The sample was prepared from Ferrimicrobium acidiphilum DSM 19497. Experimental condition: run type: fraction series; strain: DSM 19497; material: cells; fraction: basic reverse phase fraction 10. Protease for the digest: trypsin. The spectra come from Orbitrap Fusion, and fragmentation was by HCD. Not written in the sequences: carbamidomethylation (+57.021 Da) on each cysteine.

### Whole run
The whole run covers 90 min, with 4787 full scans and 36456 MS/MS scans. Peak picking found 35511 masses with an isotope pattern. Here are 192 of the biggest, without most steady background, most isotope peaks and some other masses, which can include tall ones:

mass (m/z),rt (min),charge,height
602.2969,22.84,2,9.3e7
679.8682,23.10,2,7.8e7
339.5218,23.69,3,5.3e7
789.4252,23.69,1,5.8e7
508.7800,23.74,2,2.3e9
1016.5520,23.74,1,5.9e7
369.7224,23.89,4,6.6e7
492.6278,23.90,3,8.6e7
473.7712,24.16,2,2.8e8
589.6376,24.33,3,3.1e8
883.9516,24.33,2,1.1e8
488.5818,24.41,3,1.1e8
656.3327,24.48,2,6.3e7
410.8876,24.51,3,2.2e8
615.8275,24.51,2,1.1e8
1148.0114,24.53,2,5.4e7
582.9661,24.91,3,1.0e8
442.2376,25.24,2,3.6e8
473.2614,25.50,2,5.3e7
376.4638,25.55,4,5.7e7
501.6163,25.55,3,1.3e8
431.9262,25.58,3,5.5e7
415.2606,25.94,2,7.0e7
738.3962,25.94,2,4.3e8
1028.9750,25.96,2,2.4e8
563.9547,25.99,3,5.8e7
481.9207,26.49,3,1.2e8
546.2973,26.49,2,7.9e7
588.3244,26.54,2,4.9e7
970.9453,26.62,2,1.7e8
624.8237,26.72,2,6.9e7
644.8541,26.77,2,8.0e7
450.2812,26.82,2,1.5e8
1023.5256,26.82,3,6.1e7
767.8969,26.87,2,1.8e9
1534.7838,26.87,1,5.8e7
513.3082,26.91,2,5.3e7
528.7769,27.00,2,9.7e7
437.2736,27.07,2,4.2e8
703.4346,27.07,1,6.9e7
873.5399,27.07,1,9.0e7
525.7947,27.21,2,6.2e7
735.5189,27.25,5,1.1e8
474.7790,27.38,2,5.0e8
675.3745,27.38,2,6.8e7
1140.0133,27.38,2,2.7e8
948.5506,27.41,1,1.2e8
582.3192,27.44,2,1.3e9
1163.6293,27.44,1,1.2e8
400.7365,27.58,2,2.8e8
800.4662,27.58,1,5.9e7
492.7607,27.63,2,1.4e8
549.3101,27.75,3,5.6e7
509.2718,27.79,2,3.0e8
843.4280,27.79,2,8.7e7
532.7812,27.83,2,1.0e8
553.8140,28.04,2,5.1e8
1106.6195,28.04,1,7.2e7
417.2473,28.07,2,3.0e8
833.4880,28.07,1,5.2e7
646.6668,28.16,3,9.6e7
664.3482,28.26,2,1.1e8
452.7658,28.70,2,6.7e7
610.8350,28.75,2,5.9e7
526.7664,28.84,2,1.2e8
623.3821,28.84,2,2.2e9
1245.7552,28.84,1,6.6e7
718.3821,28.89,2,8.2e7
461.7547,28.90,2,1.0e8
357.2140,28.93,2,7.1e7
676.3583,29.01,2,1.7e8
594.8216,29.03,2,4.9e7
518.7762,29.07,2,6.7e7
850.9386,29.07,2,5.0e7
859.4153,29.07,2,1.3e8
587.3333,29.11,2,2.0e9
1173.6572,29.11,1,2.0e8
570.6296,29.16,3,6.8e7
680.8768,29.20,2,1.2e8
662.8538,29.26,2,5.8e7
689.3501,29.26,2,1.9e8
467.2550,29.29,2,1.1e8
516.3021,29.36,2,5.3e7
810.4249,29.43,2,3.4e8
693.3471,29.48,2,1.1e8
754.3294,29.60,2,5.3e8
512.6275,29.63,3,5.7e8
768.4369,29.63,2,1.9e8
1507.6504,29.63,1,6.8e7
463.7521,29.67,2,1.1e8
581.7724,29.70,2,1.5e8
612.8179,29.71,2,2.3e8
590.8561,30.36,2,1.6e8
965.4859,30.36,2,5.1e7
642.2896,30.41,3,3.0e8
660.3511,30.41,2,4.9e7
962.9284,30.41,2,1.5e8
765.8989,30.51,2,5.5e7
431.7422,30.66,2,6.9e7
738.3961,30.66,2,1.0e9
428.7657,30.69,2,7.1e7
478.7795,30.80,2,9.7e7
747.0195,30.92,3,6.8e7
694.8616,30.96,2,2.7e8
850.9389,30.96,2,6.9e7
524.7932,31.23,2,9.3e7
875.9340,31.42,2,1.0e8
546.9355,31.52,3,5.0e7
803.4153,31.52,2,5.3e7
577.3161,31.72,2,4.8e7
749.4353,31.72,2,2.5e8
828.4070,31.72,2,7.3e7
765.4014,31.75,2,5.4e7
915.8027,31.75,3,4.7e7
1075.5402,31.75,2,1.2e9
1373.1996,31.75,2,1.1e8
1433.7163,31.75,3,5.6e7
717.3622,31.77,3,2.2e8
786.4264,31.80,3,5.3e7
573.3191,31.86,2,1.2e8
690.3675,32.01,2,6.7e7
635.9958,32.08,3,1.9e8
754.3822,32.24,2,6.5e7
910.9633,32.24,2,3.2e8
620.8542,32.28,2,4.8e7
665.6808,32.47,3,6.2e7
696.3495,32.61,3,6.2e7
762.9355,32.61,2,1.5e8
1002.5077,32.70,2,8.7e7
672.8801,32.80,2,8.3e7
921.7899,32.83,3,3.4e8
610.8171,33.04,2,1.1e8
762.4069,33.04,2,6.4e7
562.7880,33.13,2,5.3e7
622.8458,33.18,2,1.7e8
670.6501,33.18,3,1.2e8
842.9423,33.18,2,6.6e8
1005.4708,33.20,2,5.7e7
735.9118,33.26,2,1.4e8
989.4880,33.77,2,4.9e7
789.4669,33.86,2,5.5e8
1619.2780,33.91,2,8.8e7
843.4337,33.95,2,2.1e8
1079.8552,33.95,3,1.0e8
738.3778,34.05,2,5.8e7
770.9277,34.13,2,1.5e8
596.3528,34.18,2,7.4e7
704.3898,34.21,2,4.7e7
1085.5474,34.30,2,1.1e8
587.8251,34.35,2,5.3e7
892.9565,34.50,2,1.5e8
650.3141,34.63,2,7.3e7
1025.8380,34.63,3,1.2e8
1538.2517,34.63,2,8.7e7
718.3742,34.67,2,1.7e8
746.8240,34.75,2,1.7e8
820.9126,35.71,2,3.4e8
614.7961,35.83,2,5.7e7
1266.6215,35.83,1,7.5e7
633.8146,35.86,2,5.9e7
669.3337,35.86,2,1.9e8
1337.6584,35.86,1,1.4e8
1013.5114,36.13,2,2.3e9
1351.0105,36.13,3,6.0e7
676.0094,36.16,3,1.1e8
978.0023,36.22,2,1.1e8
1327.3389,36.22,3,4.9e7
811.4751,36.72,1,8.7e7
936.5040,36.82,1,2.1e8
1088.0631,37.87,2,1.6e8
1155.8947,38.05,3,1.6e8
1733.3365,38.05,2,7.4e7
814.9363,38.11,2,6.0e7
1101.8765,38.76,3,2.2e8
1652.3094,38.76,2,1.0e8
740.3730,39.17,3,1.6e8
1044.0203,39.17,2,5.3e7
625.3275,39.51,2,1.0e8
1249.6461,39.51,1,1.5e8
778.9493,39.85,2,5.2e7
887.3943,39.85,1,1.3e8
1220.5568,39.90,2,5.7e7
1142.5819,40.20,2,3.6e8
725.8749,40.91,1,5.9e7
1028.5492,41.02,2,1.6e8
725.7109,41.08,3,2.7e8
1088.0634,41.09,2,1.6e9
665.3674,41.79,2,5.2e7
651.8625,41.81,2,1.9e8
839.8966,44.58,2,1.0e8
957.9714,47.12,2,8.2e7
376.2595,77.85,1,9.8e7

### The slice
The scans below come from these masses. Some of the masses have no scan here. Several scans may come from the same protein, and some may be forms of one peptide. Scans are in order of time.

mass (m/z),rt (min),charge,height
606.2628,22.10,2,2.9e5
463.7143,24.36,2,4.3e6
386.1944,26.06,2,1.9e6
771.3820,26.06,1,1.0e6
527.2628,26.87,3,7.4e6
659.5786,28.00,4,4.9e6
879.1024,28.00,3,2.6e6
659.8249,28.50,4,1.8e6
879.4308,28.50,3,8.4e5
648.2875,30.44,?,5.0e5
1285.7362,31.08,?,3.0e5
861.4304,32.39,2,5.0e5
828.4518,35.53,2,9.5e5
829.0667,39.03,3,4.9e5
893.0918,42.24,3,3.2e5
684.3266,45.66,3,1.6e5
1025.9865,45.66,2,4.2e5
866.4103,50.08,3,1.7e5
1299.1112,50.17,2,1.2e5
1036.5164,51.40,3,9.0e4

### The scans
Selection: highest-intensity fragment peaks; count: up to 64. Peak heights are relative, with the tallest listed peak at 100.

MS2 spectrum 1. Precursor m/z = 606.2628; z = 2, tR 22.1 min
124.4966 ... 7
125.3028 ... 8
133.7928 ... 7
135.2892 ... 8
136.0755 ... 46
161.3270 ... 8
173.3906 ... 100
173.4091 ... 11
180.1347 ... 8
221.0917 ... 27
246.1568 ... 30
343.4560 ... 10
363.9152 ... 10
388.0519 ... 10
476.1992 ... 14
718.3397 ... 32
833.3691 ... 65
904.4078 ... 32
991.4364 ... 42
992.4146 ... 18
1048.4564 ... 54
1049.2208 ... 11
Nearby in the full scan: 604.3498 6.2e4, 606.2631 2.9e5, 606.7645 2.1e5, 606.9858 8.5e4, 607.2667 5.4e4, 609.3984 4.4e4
Peptide candidates: {"YGSADLEDDAR": "99%"}
From: Guanidinobutyrase (gbh, A0A0D8FTS3)
Explained peaks: imm(Y) at 136.08 | b2 at 221.09 | y2 at 246.16 | y6 at 718.34 | y7 at 833.37 | y8 at 904.41 | y9 at 991.44 | y10 at 1048.46

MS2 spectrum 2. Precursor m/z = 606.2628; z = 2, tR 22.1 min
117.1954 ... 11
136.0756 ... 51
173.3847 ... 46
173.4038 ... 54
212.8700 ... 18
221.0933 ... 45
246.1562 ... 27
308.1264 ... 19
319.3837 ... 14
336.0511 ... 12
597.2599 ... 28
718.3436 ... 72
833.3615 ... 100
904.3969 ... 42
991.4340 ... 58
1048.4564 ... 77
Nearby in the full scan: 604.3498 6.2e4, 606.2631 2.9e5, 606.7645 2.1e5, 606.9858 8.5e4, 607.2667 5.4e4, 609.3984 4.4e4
Same precursor as scan 1 and at about the same time. Recurring here: scan 1's b2, y2, y6, y7, y8, y9 and y10.
Peptide candidates: {"YGSADLEDDAR": "99%"}
From: Guanidinobutyrase (gbh, A0A0D8FTS3)
Explained peaks: imm(Y) at 136.08 | b2 at 221.09 | y2 at 246.16 | b3 at 308.13 | parent-H2O++ at 597.26 | y6 at 718.34 | y7 at 833.36 | y8 at 904.40 | y9 at 991.43 | y10 at 1048.46

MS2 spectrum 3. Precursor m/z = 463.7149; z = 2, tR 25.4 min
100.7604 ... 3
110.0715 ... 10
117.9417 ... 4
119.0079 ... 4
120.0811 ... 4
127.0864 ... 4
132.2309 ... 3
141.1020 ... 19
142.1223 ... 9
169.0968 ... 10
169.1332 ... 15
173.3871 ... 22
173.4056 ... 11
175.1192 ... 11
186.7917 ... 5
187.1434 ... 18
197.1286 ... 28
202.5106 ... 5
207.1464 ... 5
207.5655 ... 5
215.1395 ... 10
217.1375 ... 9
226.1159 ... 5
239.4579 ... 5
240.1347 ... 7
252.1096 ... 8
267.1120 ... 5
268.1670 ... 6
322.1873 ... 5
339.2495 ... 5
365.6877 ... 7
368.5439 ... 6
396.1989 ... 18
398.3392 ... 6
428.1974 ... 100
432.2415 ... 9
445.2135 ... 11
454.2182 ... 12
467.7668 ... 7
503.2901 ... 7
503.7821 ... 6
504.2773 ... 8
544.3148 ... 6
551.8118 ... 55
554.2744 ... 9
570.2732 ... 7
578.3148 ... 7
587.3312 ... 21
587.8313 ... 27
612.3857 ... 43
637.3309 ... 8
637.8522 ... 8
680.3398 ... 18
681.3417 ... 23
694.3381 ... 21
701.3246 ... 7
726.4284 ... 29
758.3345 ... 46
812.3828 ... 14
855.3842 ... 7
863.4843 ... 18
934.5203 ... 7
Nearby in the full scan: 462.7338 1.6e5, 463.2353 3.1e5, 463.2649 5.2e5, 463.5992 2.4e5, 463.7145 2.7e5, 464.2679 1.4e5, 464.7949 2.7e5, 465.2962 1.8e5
Peptide candidates: {"APGM[Oxidation]TMFR": "55%", "APGMTM[Oxidation]FR": "45%"}
From: Cytochrome c oxidase subunit 1 (ctaD1, A0A0D8FWS3)
Explained peaks for the leading candidate: imm(F) at 120.08 | a2 at 141.10 | b2 at 169.10 | y1 at 175.12 | b3 at 226.12 | y2 at 322.19 | y7-CH4SO++ at 396.20 | y7++ at 428.20 | y4 at 554.27 | y6-CH4SO at 694.34 | y6 at 758.33 | y7 at 855.38
Apparently also in the isolation window: LTAPAAHNPLLNR (3+), giving b2 at 215.14 | y5 at 612.39 | y6 at 726.43 | y7 at 863.48 | y8 at 934.52

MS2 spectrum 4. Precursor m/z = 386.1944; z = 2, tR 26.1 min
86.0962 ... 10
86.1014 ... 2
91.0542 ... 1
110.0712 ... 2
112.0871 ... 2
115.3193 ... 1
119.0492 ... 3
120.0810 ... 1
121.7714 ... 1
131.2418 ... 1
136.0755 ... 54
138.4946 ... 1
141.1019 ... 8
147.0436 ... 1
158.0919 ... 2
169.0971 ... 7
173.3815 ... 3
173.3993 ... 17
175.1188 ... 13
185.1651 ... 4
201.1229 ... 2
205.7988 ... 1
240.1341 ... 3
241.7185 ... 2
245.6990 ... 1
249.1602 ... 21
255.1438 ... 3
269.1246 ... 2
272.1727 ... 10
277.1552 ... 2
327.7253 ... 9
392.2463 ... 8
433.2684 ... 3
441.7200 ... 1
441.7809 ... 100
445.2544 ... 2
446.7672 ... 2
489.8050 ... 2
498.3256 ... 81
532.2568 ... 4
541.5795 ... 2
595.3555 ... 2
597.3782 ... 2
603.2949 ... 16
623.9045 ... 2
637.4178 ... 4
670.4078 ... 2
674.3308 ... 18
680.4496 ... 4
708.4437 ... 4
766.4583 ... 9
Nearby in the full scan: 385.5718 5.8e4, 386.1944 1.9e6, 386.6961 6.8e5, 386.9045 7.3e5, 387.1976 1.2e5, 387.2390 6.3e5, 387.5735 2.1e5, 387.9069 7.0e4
Peptide candidates: {"PAAMEPR": "98%"}
From: Carbon monoxide dehydrogenase large chain (cutL1, A0A0D8FW69)
Explained peaks: imm(R-NH3) at 112.09 | a2 at 141.10 | y1-NH3 at 158.09 | b2 at 169.10 | y1 at 175.12 | b3 at 240.13 | y2-NH3 at 255.14 | y2 at 272.17 | y4 at 532.26 | y5 at 603.29 | y6 at 674.33

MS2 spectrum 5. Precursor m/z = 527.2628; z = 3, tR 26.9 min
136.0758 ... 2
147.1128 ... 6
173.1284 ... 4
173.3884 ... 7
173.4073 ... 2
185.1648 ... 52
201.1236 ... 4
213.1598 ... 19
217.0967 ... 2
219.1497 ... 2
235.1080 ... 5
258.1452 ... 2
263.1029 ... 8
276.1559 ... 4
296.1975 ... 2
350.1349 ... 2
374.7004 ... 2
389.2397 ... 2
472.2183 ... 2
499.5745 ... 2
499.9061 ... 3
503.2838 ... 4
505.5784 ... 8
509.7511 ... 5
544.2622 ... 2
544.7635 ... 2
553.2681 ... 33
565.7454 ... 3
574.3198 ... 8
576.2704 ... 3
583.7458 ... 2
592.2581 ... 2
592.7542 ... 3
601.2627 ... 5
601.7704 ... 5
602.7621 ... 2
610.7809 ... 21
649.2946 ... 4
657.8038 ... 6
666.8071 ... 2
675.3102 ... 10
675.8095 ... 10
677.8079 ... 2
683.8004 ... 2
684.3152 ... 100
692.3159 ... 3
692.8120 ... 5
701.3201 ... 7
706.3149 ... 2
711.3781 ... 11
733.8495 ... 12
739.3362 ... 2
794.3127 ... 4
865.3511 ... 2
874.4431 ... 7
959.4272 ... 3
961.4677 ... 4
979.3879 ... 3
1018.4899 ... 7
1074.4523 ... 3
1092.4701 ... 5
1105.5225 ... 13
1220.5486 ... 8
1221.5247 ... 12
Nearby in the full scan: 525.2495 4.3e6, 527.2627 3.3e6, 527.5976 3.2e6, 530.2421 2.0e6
Peptide candidates: {"LVFDSGSYHANLEK": "99%"}
From: Carbon monoxide dehydrogenase large chain (cutL1, A0A0D8FW69)
Explained peaks: imm(Y) at 136.08 | y1 at 147.11 | a2 at 185.16 | b2 at 213.16 | internal FD-CO at 235.11 | y2-H2O at 258.15 | internal FD at 263.10 | y2 at 276.16 | internal FDS at 350.13 | y3 at 389.24 | y4 at 503.28 | y9++ at 509.75 | y10-H2O++ at 544.26 | y10-H2O++ isotope at 544.76 | y10++ at 553.27 | y5 at 574.32 | y11-H2O++ at 601.77 | y11++ at 610.78 | y12-H2O++ at 675.31 | y12-H2O++ isotope at 675.81 | y12++ at 684.32 | y6 at 711.38 | y13++ at 733.85 | y7 at 874.44 | y8 at 961.47 | y9 at 1018.49 | y10 at 1105.52 | y11 at 1220.55

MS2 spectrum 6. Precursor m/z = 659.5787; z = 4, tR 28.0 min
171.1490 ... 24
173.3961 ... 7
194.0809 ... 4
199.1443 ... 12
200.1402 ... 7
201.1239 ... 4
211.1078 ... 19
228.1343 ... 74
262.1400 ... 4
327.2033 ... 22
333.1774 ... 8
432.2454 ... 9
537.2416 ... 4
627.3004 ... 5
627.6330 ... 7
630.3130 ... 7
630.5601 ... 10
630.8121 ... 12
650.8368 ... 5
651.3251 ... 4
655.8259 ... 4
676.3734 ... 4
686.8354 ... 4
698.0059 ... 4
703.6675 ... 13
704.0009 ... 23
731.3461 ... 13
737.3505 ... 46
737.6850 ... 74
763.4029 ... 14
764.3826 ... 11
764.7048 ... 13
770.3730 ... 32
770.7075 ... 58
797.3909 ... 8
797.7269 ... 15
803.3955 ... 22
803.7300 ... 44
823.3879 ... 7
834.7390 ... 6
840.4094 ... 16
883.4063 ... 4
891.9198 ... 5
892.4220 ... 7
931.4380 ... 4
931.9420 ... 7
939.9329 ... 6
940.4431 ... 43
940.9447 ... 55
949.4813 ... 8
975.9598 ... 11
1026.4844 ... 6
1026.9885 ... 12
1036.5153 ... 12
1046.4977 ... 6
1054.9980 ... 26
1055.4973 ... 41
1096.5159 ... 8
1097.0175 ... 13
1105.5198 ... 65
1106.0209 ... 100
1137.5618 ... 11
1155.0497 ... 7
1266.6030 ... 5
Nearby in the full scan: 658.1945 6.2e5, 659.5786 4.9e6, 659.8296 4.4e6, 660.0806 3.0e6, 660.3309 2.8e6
Peptide candidates: {"VQVVTGTAPHGQGHETSWSMIVADK": "99%"}
From: Carbon monoxide dehydrogenase large chain (cutL1, A0A0D8FW69)
Explained peaks: internal VV-CO at 171.15 | internal VV at 199.14 | a2 at 200.14 | internal VT at 201.12 | b2-NH3 at 211.11 | b2 at 228.13 | y2 at 262.14 | b3 at 327.20 | y3 at 333.18 | y4 at 432.25 | y17+++ at 627.30 | y17+++ isotope at 627.63 | y6 at 676.37 | y20+++ at 703.67 | y20+++ isotope at 704.00 | y21+++ at 737.35 | y21+++ isotope at 737.69 | y7 at 763.40 | y22+++ at 770.37 | y22+++ isotope at 770.71 | y23+++ at 803.40 | y23+++ isotope at 803.73 | y15++ at 823.39 | y16-NH3++ at 883.41 | y16++ at 891.92 | y16++ isotope at 892.42 | y17-H2O++ at 931.44 | y17-H2O++ isotope at 931.94 | y17++ at 940.44 | y17++ isotope at 940.94 | y8 at 949.48 | y18++ at 975.96 | y19++ at 1026.48 | y19++ isotope at 1026.99 | y9 at 1036.52 | y20++ at 1055.00 | y20++ isotope at 1055.50 | y21-H2O++ at 1096.52 | y21-H2O++ isotope at 1097.02 | y21++ at 1105.52 | y21++ isotope at 1106.02 | y10 at 1137.56 | y22++ at 1155.05 | y11 at 1266.60

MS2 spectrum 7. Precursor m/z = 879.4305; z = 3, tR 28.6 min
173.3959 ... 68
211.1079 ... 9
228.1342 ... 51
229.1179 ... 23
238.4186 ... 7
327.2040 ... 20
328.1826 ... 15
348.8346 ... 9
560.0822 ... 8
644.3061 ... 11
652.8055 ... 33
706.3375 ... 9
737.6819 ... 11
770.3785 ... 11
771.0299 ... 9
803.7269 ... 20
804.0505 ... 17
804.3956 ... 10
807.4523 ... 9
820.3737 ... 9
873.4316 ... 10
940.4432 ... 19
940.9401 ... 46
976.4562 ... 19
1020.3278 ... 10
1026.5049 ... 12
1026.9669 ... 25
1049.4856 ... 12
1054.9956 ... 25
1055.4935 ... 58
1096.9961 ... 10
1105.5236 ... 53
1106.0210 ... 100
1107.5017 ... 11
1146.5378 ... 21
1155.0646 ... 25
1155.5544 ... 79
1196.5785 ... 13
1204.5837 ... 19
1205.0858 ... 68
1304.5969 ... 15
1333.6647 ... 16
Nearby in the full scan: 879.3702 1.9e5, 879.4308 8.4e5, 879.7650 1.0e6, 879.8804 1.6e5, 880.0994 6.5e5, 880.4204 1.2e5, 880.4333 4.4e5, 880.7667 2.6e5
Peptide candidates: unidentified

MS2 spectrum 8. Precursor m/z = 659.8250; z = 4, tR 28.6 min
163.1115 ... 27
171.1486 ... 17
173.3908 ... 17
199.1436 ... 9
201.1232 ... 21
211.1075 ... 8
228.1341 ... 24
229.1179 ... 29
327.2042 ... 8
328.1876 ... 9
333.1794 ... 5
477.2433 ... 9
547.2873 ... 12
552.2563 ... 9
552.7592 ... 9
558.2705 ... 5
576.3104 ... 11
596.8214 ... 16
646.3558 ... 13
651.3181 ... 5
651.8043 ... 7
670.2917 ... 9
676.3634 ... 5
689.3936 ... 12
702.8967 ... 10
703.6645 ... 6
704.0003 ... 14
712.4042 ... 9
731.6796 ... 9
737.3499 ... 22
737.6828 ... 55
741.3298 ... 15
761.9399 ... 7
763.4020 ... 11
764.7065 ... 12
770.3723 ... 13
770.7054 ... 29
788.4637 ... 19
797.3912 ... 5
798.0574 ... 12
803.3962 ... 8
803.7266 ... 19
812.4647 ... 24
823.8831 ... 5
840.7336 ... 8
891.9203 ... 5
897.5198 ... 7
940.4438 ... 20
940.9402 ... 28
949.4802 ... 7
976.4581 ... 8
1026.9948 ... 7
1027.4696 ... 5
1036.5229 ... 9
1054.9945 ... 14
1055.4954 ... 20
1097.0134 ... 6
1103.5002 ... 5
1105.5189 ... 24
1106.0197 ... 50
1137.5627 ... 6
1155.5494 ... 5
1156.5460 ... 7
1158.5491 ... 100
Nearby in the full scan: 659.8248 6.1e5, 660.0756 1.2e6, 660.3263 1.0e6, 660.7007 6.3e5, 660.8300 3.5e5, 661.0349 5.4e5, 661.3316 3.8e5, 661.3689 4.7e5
Against scan 6, this peptide measures about 0.99 Da heavier. The peaks in common include scan 6's b2, b3, y3, y6, y7, y8, y9 and y10. Shifted by that mass, divided by the ion's charge: that scan's y15++ to 823.88, y17++ to 940.94, y18++ to 976.46, y19++ to 1026.99, y20++ to 1055.50.
Peptide candidates: {"VQVVTGTAPHGQ[Deamidated]GHETSWSMIVADK": "90%"}
From: Carbon monoxide dehydrogenase large chain (cutL1, A0A0D8FW69)
Explained peaks: b2-NH3 at 211.11 | b2 at 228.13 | b3 at 327.20 | y3 at 333.18 | y18+++ at 651.32 | y6 at 676.36 | y20+++ at 704.00 | y21+++ at 737.68 | y7 at 763.40 | y22+++ at 770.71 | y23+++ at 803.73 | y15++ at 823.88 | y17++ at 940.94 | y8 at 949.48 | y18++ at 976.46 | y19++ at 1026.99 | y9 at 1036.52 | y20++ at 1055.50 | y21-H2O++ at 1097.01 | y21++ at 1106.02 | y10 at 1137.56 | y22++ at 1155.55

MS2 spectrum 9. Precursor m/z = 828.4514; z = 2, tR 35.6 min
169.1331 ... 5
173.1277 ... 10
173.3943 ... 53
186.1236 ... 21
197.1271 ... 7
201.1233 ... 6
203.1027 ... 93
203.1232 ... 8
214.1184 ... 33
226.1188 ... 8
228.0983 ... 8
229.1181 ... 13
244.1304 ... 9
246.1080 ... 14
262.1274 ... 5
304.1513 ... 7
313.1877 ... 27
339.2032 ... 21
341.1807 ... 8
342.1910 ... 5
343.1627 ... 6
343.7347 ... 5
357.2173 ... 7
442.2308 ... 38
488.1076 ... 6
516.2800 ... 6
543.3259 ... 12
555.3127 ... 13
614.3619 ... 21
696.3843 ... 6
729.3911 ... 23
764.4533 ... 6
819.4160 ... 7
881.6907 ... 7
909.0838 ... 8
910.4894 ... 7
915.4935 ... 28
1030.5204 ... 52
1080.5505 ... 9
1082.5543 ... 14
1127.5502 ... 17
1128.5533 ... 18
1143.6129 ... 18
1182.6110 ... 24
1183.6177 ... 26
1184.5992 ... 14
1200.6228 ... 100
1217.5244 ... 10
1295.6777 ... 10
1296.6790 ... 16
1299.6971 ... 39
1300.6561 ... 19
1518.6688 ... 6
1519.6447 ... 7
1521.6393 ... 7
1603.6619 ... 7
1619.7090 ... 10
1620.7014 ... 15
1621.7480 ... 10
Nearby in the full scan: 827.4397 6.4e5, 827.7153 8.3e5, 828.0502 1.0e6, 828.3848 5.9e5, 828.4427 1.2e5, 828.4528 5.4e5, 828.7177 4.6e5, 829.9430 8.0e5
Peptide candidates: {"GVSIVGIDSVN[Deamidated]APLSAR": "99%"}
From: Acrylyl-CoA reductase AcuI (acuI, A0A0D8FSF4)
Explained peaks: b3-H2O at 226.12 | b3 at 244.13 | b4-H2O at 339.20 | b4 at 357.22 | y5 at 543.33 | y6 at 614.36 | y7 at 729.39 | y9 at 915.49 | y10 at 1030.52 | y11 at 1143.61 | y12-H2O at 1182.61 | y12-H2O isotope at 1183.62 | y12 at 1200.62 | y13 at 1299.70

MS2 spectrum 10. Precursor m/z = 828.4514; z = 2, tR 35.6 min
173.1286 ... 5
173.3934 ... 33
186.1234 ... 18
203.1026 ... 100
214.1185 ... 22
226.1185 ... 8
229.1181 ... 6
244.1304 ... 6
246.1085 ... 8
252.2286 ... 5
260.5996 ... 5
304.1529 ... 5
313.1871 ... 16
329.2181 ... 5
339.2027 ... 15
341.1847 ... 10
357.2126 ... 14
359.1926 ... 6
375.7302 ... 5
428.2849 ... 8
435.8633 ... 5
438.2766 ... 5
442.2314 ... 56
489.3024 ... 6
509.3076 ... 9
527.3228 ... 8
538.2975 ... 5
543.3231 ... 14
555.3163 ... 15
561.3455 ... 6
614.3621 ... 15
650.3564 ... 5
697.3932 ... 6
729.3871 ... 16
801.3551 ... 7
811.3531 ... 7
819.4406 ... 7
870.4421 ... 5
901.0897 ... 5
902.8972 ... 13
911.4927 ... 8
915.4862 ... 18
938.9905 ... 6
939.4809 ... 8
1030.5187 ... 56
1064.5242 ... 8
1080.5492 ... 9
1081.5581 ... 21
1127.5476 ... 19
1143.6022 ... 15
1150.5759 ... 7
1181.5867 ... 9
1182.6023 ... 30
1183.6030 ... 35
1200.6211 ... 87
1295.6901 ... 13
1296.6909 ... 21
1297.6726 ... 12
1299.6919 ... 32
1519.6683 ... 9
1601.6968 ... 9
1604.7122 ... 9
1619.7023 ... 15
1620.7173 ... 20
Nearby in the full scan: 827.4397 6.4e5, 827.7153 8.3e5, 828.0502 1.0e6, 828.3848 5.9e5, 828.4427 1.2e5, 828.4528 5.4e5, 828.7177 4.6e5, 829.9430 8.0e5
The same precursor as scan 9 and at about the same time. Recurring here: scan 9's y5, y6, y7, y9, y10, y11, y12 and y13.
Peptide candidates: {"GVSIVGIDSVN[Deamidated]APLSAR": "99%"}
From: Acrylyl-CoA reductase AcuI (acuI, A0A0D8FSF4)
Explained peaks: b3-H2O at 226.12 | b3 at 244.13 | a4 at 329.22 | b4-H2O at 339.20 | b4 at 357.21 | b5-H2O at 438.28 | y5 at 543.32 | y6 at 614.36 | y13++ at 650.36 | y7 at 729.39 | parent-H2O++ at 819.44 | y9 at 915.49 | y10 at 1030.52 | y11 at 1143.60 | y12-H2O at 1182.60 | y12-NH3 at 1183.60 | y12 at 1200.62 | y13 at 1299.69

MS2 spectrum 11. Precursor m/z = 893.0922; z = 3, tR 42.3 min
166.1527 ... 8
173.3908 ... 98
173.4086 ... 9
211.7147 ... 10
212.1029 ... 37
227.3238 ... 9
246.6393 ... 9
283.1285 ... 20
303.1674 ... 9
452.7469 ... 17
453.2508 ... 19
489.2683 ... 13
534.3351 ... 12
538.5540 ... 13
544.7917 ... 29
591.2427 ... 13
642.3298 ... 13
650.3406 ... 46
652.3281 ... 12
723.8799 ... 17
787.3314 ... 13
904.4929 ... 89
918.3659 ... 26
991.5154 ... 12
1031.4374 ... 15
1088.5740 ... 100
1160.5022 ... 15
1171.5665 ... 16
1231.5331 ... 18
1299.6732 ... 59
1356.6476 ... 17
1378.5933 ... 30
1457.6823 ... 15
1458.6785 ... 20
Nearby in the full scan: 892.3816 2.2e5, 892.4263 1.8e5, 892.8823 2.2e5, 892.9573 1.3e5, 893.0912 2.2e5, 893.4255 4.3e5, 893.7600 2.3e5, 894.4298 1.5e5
Peptide candidates: {"YEDPNPAMLEAFPNPSPGTDFVIR": "90%"}
From: NADPH-dependent 7-cyano-7-deazaguanine reductase (queF, A0A0D8FRC6)
Explained peaks: internal PN at 212.10 | y8++ at 452.75 | y8++ isotope at 453.25 | y4 at 534.34 | y10++ at 544.79 | y12++ at 650.34 | y13++ at 723.88 | b7 at 787.33 | y8 at 904.49 | b8 at 918.37 | y9 at 991.52 | b9 at 1031.44 | y10 at 1088.57 | b10 at 1160.50 | b11 at 1231.53 | y12 at 1299.67 | b12 at 1378.59

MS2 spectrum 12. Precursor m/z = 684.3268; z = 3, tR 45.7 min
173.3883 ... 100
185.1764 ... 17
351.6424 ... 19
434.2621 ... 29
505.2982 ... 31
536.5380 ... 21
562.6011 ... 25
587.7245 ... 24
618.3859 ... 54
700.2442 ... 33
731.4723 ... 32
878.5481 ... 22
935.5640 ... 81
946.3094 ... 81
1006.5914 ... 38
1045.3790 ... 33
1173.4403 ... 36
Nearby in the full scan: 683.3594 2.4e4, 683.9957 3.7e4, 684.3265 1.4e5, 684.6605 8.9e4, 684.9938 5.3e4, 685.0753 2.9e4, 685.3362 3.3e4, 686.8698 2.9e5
Peptide candidates: {"MDPDGEDADVAGFLLAVSTK": "90%"}
From: Ribosomal RNA small subunit methyltransferase H (rsmH, A0A0D8FU39)
Explained peaks: y4 at 434.26 | y5 at 505.30 | y6 at 618.39 | y7 at 731.47 | y8 at 878.55 | y9 at 935.56 | b9 at 946.31 | y10 at 1006.59 | b10 at 1045.38 | b12 at 1173.44

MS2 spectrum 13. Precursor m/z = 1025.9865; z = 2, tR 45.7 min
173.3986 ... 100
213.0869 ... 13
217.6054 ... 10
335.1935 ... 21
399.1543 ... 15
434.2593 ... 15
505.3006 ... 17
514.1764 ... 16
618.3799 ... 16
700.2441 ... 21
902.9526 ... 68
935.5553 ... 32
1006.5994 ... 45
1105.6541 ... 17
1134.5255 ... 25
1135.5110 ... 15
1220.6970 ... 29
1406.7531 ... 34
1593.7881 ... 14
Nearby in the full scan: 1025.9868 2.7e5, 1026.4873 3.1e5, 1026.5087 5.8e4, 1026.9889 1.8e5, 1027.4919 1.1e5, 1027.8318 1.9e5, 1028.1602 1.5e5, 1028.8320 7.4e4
Same neutral mass as scan 12, in a different charge state and at about the same time. Shared peaks include that scan's y4, y5, y6, y9 and y10.
Peptide candidates: {"MDPDGEDADVAGFLLAVSTK": "99%"}
From: Ribosomal RNA small subunit methyltransferase H (rsmH, A0A0D8FU39)
Explained peaks: internal DP at 213.09 | y3 at 335.19 | internal PDGE at 399.15 | y4 at 434.26 | y5 at 505.30 | internal PDGED at 514.18 | y6 at 618.38 | y18++ at 902.95 | y9 at 935.56 | y10 at 1006.60 | y11 at 1105.65 | y12 at 1220.70 | y14 at 1406.75

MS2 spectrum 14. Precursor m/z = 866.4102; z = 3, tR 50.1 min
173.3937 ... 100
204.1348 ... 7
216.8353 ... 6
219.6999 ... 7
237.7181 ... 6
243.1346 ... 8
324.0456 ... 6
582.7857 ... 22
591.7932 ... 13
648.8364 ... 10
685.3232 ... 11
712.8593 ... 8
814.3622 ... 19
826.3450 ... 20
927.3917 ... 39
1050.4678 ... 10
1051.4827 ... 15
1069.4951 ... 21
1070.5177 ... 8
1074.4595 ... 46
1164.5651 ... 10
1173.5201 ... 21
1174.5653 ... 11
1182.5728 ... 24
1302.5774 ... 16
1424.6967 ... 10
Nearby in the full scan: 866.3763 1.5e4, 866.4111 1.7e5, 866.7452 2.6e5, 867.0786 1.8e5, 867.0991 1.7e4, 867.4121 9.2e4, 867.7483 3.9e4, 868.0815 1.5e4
Peptide candidates: {"EPVMEVEPGTILEVFTEDCFAGK": "85%"}
From: Acetamidase/formamidase family protein (FEAC_17800, A0A0D8FTY4)
Explained peaks: y2 at 204.13 | internal LE at 243.13 | b6 at 685.32 | b7 at 814.36 | y7 at 826.35 | y8 at 927.39 | b10-H2O at 1051.48 | b10 at 1069.50 | y9 at 1074.46 | b11-H2O at 1164.57 | y10 at 1173.52 | b11 at 1182.57 | y11 at 1302.58 | b13 at 1424.70

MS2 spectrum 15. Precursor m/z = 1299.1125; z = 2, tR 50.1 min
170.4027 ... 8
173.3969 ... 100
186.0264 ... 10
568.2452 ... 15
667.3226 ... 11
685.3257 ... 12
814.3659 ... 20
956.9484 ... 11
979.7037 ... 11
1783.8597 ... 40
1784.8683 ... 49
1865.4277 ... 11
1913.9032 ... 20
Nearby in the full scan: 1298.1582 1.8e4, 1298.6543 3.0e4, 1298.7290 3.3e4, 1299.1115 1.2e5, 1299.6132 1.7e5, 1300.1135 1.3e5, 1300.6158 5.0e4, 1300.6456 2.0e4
Peptide candidates: {"EPVMEVEPGTILEVFTEDCFAGK": "60%"}
From: Acetamidase/formamidase family protein (FEAC_17800, A0A0D8FTY4), if the peptide is right
Explained peaks: b5-H2O at 568.25 | b6-H2O at 667.32 | b6 at 685.33 | b7 at 814.37 | y17++ at 956.95 | y16 at 1783.86 | y16 isotope at 1784.87

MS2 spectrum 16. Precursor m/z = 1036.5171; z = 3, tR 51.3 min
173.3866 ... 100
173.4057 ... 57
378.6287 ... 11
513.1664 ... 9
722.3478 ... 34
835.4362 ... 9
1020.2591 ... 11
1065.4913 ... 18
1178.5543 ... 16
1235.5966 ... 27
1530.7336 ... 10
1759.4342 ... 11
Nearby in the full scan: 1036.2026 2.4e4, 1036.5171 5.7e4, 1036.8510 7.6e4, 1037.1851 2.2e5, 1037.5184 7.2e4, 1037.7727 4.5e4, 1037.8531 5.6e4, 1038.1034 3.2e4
Peptide candidates: {"IGELLDAELLDSM[Oxidation]ITEIGLDDLPTYADR": "60%"}
From: Acrylyl-CoA reductase AcuI (acuI, A0A0D8FSF4), if the peptide is right
Explained peaks: y6 at 722.35 | y7 at 835.44 | y9 at 1065.49 | y11 at 1235.60

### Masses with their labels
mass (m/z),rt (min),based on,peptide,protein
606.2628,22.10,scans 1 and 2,YGSADLEDDAR,gbh
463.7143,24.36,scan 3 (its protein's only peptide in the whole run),APGM[Oxidation]TMFR (site uncertain),ctaD1 (rests on one peptide)
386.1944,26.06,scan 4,PAAMEPR,cutL1
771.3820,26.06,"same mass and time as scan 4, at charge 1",PAAMEPR,cutL1
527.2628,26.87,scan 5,LVFDSGSYHANLEK,cutL1
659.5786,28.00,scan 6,VQVVTGTAPHGQGHETSWSMIVADK,cutL1
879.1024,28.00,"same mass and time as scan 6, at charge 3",VQVVTGTAPHGQGHETSWSMIVADK,cutL1
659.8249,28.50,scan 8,VQVVTGTAPHGQ[Deamidated]GHETSWSMIVADK,cutL1
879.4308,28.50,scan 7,unlabelled,-
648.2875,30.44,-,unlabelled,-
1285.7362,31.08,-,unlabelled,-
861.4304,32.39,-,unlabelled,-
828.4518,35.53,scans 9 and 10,GVSIVGIDSVN[Deamidated]APLSAR,acuI
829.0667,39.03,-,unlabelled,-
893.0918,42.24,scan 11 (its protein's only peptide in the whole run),YEDPNPAMLEAFPNPSPGTDFVIR,queF (rests on one peptide)
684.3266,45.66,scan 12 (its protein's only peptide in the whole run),MDPDGEDADVAGFLLAVSTK,rsmH (rests on one peptide)
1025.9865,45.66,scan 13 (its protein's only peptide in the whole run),MDPDGEDADVAGFLLAVSTK,rsmH (rests on one peptide)
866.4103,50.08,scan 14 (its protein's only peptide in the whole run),EPVMEVEPGTILEVFTEDCFAGK,Acetamidase/formamidase family protein (A0A0D8FTY4) (rests on one peptide)
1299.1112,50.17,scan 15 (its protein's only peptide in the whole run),EPVMEVEPGTILEVFTEDCFAGK (uncertain),"Acetamidase/formamidase family protein (A0A0D8FTY4), if the peptide is right (rests on one peptide)"
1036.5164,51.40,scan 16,IGELLDAELLDSM[Oxidation]ITEIGLDDLPTYADR (uncertain),"acuI, if the peptide is right"

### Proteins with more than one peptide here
- Scans 4, 5, 6 and 8: 3 peptides of Carbon monoxide dehydrogenase large chain (cutL1, A0A0D8FW69). These scans cover residues 201-207, 420-433 and 501-525 of its 792 residues.